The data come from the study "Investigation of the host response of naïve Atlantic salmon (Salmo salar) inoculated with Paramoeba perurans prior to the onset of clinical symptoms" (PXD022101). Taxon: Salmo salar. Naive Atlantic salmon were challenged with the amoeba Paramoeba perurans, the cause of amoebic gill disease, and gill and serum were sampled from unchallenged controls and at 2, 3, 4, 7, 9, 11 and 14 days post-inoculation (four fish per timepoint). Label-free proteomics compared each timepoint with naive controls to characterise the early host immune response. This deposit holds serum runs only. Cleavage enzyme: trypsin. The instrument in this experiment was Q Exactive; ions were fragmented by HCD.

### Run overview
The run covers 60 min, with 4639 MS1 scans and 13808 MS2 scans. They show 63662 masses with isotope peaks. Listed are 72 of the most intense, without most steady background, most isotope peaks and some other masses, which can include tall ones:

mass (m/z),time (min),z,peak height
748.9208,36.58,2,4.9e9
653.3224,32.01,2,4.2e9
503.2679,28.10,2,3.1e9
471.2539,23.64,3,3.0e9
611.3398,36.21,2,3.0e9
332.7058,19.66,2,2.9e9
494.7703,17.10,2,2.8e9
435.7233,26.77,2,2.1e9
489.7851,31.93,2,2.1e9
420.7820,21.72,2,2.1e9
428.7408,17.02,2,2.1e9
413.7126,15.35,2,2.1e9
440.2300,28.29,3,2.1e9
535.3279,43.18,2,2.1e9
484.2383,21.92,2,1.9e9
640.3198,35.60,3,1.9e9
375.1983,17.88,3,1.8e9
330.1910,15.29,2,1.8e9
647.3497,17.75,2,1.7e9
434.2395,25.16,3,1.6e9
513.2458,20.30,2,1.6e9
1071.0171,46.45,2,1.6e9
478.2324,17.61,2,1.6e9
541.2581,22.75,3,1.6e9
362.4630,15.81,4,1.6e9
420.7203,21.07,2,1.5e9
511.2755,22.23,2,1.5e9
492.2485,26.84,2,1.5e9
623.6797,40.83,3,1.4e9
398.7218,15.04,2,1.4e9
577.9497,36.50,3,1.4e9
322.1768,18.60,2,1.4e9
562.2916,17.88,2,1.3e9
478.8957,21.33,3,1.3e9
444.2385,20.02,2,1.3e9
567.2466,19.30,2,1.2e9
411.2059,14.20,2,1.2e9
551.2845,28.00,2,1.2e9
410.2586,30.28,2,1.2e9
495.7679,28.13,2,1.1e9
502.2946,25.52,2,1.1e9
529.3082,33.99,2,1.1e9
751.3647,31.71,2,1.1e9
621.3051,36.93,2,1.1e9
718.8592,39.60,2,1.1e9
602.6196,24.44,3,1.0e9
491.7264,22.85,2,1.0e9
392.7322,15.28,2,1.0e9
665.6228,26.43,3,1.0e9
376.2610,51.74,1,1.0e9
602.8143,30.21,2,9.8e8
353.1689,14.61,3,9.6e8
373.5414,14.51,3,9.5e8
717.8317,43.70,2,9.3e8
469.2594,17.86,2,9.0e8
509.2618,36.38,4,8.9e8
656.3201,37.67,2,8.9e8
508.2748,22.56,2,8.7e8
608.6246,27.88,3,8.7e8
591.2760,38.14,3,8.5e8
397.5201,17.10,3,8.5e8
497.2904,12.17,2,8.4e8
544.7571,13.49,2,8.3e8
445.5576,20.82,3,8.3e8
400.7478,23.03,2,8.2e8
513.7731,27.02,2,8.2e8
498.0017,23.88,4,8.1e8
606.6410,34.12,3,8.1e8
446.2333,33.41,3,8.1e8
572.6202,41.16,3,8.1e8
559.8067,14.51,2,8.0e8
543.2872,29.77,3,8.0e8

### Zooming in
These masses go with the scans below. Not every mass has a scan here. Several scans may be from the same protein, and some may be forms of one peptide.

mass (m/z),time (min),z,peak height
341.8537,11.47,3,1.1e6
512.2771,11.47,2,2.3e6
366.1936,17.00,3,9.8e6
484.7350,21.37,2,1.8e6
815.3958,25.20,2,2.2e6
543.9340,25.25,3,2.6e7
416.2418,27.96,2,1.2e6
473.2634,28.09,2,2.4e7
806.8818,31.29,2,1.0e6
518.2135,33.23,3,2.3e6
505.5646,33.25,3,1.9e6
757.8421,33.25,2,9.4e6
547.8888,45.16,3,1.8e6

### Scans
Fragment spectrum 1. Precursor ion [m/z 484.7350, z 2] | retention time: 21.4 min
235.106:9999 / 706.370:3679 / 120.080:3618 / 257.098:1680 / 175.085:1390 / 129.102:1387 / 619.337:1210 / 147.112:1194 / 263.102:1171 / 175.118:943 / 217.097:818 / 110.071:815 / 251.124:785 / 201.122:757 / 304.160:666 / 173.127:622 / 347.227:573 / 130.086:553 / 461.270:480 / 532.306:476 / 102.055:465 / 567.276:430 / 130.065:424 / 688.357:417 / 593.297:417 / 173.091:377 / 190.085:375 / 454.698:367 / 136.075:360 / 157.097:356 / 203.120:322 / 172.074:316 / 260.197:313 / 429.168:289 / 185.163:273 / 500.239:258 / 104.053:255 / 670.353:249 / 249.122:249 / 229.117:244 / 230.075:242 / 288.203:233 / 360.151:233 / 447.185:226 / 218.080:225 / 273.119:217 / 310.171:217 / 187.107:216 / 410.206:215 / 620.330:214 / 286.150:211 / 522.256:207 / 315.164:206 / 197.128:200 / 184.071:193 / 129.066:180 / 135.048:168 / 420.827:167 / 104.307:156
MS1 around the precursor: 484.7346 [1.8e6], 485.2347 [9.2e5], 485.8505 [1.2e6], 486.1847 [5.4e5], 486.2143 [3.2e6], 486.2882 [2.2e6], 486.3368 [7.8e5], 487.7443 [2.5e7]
Possible identities:
1) DFSSANSLK	good
Source protein: Complement component C8 beta chain (c8b, A0A1S3R506)
Labelled peaks: y1 at 147.112 | y2 at 260.197 | y3 at 347.227 | y4 at 461.270 | y5 at 532.306 | y6 at 619.337 | y6++ at 310.171 | y7 at 706.370 | b2 at 263.102 | y1-H2O at 129.102 | y1-NH3 at 130.086 | y7-H2O at 688.357 | a2 at 235.106 | internal-SL-CO at 173.127 | internal-SL at 201.122 | internal-SAN at 273.119 | internal-NSL at 315.164 | internal-SSAN at 360.151 | imm F at 120.080

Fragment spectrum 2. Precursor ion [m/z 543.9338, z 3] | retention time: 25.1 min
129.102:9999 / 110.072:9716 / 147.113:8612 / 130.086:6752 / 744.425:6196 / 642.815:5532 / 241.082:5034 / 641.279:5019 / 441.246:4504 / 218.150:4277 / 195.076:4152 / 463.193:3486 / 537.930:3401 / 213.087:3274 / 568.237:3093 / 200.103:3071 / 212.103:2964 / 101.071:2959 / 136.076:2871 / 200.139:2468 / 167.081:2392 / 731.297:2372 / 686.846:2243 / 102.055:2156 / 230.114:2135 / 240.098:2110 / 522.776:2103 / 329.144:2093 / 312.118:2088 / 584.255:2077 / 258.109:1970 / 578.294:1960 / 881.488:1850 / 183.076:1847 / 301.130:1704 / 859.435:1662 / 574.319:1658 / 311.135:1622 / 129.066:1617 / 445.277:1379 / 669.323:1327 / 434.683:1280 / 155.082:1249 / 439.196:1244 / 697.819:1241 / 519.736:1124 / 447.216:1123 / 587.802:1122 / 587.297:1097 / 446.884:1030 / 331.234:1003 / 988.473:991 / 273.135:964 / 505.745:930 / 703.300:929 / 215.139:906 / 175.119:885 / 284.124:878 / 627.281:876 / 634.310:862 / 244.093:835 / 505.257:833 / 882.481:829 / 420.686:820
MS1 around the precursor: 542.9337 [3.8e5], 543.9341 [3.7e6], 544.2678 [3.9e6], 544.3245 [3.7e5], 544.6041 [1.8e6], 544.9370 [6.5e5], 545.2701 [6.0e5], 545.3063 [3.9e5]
Possible identities:
1) QEAQEYHGIENLAK	firm
Source protein: Complement component C8 beta chain (c8b, A0A1S3R506)
Labelled peaks: y1 at 147.113 | y2 at 218.150 | y3 at 331.234 | y4 at 445.277 | y5 at 574.319 | y7 at 744.425 | y8 at 881.488 | y8++ at 441.246 | y9++ at 522.776 | y10++ at 587.297 | y12++ at 686.846 | b2 at 258.109 | b3 at 329.144 | y1-H2O at 129.102 | y1-NH3 at 130.086 | y2-H2O at 200.139 | y10-H2O++ at 578.294 | y11-NH3++ at 642.815 | b2-H2O at 240.098 | b2-NH3 at 241.082 | b3-H2O at 311.135 | b3-NH3 at 312.118 | b4-H2O at 439.196 | b5-H2O at 568.237 | b6-H2O at 731.297 | b7-H2O++ at 434.683 | b8-H2O++ at 463.193 | b9-H2O++ at 519.736 | b10-H2O++ at 584.255 | b11-H2O++ at 641.279 | b12-H2O++ at 697.819 | a1 at 101.071 | a2 at 230.114 | p-H2O+++ at 537.930 | internal-AQ at 200.103 | internal-EN at 244.093 | internal-YH-CO at 273.135 | internal-YH at 301.130 | imm E at 102.055 | imm H at 110.072 | imm Y at 136.076 | y10++ M+1 at 587.802

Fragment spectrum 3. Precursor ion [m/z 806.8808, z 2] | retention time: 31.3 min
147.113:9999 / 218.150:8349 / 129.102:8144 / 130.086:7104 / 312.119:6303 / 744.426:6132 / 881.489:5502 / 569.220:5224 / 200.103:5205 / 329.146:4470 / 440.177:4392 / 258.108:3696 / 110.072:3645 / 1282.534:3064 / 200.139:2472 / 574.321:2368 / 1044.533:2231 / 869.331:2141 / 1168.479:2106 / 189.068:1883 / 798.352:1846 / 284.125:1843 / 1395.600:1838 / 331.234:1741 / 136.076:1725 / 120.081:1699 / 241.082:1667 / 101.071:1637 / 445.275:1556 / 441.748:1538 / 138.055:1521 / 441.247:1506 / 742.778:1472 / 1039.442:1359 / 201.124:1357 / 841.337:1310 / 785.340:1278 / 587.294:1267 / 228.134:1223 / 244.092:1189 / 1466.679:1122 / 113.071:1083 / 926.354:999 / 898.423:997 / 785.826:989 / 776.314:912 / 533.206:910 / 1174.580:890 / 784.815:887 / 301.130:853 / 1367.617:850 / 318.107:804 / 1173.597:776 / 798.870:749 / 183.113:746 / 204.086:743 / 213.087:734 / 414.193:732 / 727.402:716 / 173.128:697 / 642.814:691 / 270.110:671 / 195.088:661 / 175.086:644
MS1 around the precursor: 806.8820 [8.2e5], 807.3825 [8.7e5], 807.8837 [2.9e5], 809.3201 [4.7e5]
Against scan 2, the neutral mass is about 17.03 Da lighter. Recurring here: that scan's y2, y3, y4, y5, y7, y8, y8++ and y10++. Shifted by that mass: scan 2's b2 to 241.082, b3 to 312.119.
Possible identities:
1) [Gln->pyro-Glu]-QEAQEYHGIENLAK	firm
Source protein: Complement component C8 beta chain (c8b, A0A1S3R506)
Labelled peaks: y1 at 147.113 | y2 at 218.150 | y3 at 331.234 | y4 at 445.275 | y5 at 574.321 | y7 at 744.426 | y8 at 881.489 | y8++ at 441.247 | y9 at 1044.533 | y10 at 1173.597 | y10++ at 587.294 | b2 at 241.082 | b3 at 312.119 | b4 at 440.177 | b5 at 569.220 | b7 at 869.331 | b8 at 926.354 | b9 at 1039.442 | b10 at 1168.479 | b11 at 1282.534 | b12 at 1395.600 | b13 at 1466.679 | y1-H2O at 129.102 | y1-NH3 at 130.086 | y2-H2O at 200.139 | y2-NH3 at 201.124 | y7-NH3 at 727.402 | y11-NH3++ at 642.814 | a2 at 213.087 | a3 at 284.125 | a12 at 1367.617 | internal-HG at 195.088 | internal-AQ at 200.103 | internal-NL at 228.134 | internal-EN at 244.092 | internal-QE at 258.108 | internal-YH at 301.130 | internal-EAQ at 329.146 | imm Q at 101.071 | imm H at 110.072 | imm Y at 136.076 | y8++ M+1 at 441.748

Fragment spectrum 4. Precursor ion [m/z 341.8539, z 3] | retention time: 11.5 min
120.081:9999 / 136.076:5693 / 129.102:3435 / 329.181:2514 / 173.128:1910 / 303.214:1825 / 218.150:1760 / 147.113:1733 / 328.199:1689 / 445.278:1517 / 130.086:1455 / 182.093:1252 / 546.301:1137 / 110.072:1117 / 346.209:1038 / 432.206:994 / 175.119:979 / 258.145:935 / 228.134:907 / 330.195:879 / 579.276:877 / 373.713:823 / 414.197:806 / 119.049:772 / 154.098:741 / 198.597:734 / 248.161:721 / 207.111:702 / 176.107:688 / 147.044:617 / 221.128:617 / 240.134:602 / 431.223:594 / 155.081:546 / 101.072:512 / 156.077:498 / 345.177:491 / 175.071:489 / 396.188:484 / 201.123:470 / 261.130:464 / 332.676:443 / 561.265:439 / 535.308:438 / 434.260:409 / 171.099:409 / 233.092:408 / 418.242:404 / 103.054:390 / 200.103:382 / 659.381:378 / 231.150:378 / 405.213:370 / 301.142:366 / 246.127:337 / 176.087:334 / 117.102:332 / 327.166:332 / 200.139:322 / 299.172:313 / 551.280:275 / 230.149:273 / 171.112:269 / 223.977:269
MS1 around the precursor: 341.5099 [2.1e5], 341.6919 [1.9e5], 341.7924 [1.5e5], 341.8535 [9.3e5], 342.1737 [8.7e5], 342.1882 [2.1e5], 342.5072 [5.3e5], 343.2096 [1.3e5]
Possible identities:
1) KESSFVQAK	firm
Source protein: Complement component C8 beta chain (c8b, A0A1S3R506)
Labelled peaks: y1 at 147.113 | y2 at 218.150 | y3 at 346.209 | y4 at 445.278 | b2 at 258.145 | b3 at 345.177 | b4 at 432.206 | b5 at 579.276 | y1-H2O at 129.102 | y1-NH3 at 130.086 | y2-H2O at 200.139 | y2-NH3 at 201.123 | y3-H2O at 328.199 | y3-NH3 at 329.181 | b2-H2O at 240.134 | b3-H2O at 327.166 | b4-H2O at 414.197 | b5-H2O at 561.265 | a2 at 230.149 | a5 at 551.280 | internal-SS at 175.071 | internal-QA at 200.103 | internal-VQ at 228.134 | internal-VQA at 299.172 | imm Q at 101.072 | imm F at 120.081

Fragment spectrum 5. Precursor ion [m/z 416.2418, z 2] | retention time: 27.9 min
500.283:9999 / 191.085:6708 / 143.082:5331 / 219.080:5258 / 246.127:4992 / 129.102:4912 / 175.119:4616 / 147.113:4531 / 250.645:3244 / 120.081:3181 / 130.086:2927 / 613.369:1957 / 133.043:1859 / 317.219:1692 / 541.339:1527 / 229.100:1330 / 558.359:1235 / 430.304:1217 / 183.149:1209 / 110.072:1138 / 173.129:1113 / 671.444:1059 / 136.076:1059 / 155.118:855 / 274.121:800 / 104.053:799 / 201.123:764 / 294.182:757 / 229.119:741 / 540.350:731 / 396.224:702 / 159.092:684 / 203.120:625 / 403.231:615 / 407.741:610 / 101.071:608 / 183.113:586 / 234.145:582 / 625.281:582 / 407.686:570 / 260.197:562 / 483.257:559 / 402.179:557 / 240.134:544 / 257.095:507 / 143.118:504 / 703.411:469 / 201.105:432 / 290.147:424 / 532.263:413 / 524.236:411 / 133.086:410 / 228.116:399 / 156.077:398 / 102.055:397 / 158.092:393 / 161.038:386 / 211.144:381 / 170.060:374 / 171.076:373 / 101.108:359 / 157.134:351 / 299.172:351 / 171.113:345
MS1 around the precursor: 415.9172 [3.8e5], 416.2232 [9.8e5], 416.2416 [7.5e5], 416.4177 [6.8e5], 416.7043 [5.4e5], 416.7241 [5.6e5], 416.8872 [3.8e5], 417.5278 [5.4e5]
Possible identities:
1) C[Carbamidomethyl]LQIGLK	firm
Source protein: Complement component C8 beta chain (c8b, A0A1S3R506)
Labelled peaks: y1 at 147.113 | y2 at 260.197 | y3 at 317.219 | y4 at 430.304 | y5 at 558.359 | y6 at 671.444 | b2 at 274.121 | b3 at 402.179 | y1-H2O at 129.102 | y1-NH3 at 130.086 | y5-NH3 at 541.339 | a1 at 133.043 | a2 at 246.127 | internal-QIG at 299.172 | imm Q at 101.071 | imm K at 101.108

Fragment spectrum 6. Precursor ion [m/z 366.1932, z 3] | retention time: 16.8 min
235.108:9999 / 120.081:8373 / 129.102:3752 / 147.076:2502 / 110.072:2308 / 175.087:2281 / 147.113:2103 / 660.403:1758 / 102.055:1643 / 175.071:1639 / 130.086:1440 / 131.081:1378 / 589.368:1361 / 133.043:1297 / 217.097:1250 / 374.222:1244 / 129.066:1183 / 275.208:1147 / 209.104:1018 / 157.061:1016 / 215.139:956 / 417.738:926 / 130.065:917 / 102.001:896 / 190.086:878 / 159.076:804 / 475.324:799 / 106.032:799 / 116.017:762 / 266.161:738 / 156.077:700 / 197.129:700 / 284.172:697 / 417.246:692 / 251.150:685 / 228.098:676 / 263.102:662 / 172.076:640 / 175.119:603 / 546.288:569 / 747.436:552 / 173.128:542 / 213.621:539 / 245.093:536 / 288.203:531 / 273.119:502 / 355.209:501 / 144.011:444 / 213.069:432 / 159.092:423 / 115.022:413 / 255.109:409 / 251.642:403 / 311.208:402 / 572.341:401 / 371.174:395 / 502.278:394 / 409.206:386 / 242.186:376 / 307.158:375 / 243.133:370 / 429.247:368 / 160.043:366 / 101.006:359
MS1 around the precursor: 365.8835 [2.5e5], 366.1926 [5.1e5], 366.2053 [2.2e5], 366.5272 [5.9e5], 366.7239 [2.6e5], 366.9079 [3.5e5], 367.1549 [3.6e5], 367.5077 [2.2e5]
Compared with scan 1, this peptide measures about 128.10 Da heavier. Recurring here: scan 1's b2 and y1. Shifted by that mass, divided by the ion's charge: scan 1's y3 to 475.324 (y4 here), y4 to 589.368 (y5 here), y5 to 660.403 (y6 here), y6 to 747.436 (y7 here), y6++ to 374.222 (y7++ here).
Possible identities:
1) DFSSANSLKK	firm
Source protein: Complement component C8 beta chain (c8b, A0A1S3R506)
Labelled peaks: y1 at 147.113 | y2 at 275.208 | y4 at 475.324 | y5 at 589.368 | y6 at 660.403 | y7 at 747.436 | y7++ at 374.222 | y8++ at 417.738 | b2 at 263.102 | y1-H2O at 129.102 | y1-NH3 at 130.086 | y5-NH3 at 572.341 | b2-H2O at 245.093 | a2 at 235.108 | internal-SA-CO at 131.081 | internal-SS-CO at 147.076 | internal-SS-H2O at 157.061 | internal-SA at 159.076 | internal-SS at 175.071 | internal-LK at 242.186 | internal-SAN-H2O at 255.109 | internal-SAN at 273.119 | imm F at 120.081

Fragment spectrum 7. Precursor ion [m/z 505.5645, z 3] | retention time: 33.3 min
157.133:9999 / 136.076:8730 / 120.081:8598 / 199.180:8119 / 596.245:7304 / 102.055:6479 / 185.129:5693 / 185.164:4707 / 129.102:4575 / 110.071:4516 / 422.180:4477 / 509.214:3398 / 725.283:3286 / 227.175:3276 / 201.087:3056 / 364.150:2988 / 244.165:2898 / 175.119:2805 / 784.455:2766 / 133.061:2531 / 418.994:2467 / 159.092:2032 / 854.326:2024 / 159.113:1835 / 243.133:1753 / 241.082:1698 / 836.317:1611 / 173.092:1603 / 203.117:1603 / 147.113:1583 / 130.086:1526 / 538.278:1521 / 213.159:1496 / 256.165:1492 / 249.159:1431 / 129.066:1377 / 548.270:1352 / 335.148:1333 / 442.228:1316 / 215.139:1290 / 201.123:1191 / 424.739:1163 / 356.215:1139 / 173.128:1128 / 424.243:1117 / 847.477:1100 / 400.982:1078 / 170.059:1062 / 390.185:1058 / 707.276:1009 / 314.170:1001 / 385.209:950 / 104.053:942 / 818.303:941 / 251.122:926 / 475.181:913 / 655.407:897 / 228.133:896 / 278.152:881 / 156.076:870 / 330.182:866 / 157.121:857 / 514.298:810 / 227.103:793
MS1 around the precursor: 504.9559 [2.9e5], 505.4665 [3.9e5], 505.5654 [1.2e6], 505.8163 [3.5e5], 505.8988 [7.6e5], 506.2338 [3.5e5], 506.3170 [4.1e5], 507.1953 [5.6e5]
Possible identities:
1) ALAEYLEESSSC[Carbamidomethyl]R	firm
Source protein: Complement component C8 beta chain (c8b, A0A1S3R506)
Labelled peaks: y1 at 175.119 | y2 at 335.148 | y3 at 422.180 | y4 at 509.214 | y5 at 596.245 | y6 at 725.283 | y7 at 854.326 | b2 at 185.129 | b3 at 256.165 | b4 at 385.209 | b5 at 548.270 | y6-H2O at 707.276 | y7-H2O at 836.317 | a2 at 157.133 | internal-LAE at 314.170 | internal-AEY at 364.150 | imm E at 102.055 | imm Y at 136.076

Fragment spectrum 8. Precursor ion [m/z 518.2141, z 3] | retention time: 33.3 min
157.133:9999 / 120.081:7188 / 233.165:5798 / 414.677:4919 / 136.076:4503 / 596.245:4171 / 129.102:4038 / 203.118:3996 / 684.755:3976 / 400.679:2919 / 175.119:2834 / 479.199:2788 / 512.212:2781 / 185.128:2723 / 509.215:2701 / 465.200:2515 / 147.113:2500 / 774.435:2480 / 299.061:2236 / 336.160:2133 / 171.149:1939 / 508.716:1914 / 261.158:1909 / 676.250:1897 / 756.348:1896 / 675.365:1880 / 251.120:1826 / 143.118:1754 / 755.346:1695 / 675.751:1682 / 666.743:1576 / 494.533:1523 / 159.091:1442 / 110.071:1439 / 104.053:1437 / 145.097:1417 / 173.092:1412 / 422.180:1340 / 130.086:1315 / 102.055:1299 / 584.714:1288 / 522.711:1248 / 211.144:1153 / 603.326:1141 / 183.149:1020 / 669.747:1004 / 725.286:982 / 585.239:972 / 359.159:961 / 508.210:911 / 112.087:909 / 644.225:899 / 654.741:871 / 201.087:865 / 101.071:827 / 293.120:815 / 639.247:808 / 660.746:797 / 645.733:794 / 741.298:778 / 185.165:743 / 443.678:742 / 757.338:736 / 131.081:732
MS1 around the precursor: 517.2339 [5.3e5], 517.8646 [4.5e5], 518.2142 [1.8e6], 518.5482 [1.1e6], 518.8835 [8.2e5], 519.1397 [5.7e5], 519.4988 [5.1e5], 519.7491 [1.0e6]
Relative to scan 7, the neutral mass is about 37.95 Da heavier. Recurring here: that scan's b2, y1, y3, y4, y5 and y6.
Possible identities:
1) ALAEYLEESSSC[Carbamidomethyl]R with a calcium ion in place of two protons (+37.947 Da); the site is not settled	good
Source protein: Complement component C8 beta chain (c8b, A0A1S3R506)
Labelled peaks: y1 at 175.119 | y3 at 422.180 | y4 at 509.215 | y5 at 596.245 | y6 at 725.286 | y9++ at 584.714 | y11++ at 684.755 | y12++ at 741.298 | y12+++ at 494.533 | b2 at 185.128 | y11-H2O++ at 675.751 | a2 at 157.133 | p-H2O+++ at 512.212 | imm E at 102.055 | imm R-NH3 at 112.087 | imm Y at 136.076 | y11-H2O++ M+1 at 676.250

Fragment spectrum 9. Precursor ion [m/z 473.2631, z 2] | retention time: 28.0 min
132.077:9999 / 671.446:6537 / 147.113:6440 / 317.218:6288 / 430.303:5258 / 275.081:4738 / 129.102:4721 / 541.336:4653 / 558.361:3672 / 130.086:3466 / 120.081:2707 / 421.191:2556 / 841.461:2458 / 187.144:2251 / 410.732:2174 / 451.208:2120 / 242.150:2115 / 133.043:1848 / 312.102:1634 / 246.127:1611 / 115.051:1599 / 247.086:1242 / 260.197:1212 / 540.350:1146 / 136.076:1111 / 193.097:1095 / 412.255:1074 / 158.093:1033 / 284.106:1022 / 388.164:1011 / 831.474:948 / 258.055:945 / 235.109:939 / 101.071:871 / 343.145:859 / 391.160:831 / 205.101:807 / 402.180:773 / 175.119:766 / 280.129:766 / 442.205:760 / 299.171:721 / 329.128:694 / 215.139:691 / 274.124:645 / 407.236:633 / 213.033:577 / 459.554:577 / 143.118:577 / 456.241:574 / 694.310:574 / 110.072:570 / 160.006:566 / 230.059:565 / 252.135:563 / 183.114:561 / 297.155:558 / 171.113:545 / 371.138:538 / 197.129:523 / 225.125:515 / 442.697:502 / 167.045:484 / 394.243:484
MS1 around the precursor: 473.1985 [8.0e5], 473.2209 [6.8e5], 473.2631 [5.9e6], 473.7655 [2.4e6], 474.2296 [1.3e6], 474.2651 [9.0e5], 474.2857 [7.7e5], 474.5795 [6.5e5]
Relative to scan 5, this peptide measures about 114.04 Da heavier. Shared peaks include scan 5's y1, y2, y3, y4, y5 and y6. Moved by the same mass: scan 5's b2 to 388.164 (b3 here).
Possible identities:
1) NC[Carbamidomethyl]LQIGLK	firm
Source protein: Complement component C8 beta chain (c8b, A0A1S3R506)
Labelled peaks: y1 at 147.113 | y2 at 260.197 | y3 at 317.218 | y4 at 430.303 | y5 at 558.361 | y6 at 671.446 | y7 at 831.474 | b2 at 275.081 | b3 at 388.164 | y1-H2O at 129.102 | y1-NH3 at 130.086 | y5-NH3 at 541.336 | b2-NH3 at 258.055 | b3-NH3 at 371.138 | a2 at 247.086 | internal-IG-CO at 143.118 | internal-IG at 171.113 | internal-LQ at 242.150 | internal-C[Carbamidomethyl]L-CO at 246.127 | internal-C[Carbamidomethyl]L at 274.124 | internal-QIG at 299.171 | internal-C[Carbamidomethyl]LQ at 402.180 | internal-LQIG at 412.255 | imm Q at 101.071 | imm C(cam) at 133.043

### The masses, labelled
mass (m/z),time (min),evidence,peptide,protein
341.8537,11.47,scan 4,KESSFVQAK,c8b
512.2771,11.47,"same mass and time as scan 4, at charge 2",KESSFVQAK,c8b
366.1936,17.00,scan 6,DFSSANSLKK,c8b
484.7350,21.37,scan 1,DFSSANSLK,c8b
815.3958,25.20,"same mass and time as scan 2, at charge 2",QEAQEYHGIENLAK,c8b
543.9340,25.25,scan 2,QEAQEYHGIENLAK,c8b
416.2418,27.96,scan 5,C[Carbamidomethyl]LQIGLK,c8b
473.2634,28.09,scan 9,NC[Carbamidomethyl]LQIGLK,c8b
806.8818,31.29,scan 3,[Gln->pyro-Glu]-QEAQEYHGIENLAK,c8b
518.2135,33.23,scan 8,"ALAEYLEESSSC[Carbamidomethyl]R and a calcium ion in place of two protons (+37.947 Da), position not fixed by the fragments",c8b
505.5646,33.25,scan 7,ALAEYLEESSSC[Carbamidomethyl]R,c8b
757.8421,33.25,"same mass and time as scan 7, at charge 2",ALAEYLEESSSC[Carbamidomethyl]R,c8b
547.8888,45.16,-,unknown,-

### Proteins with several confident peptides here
- Scans 1, 2, 3, 4, 5, 6, 7, 8 and 9: 7 peptides of Complement component C8 beta chain (c8b, A0A1S3R506). These scans cover residues 815-828, 939-947, 1028-1035, 1129-1138 and 1143-1155 of its 1242 residues.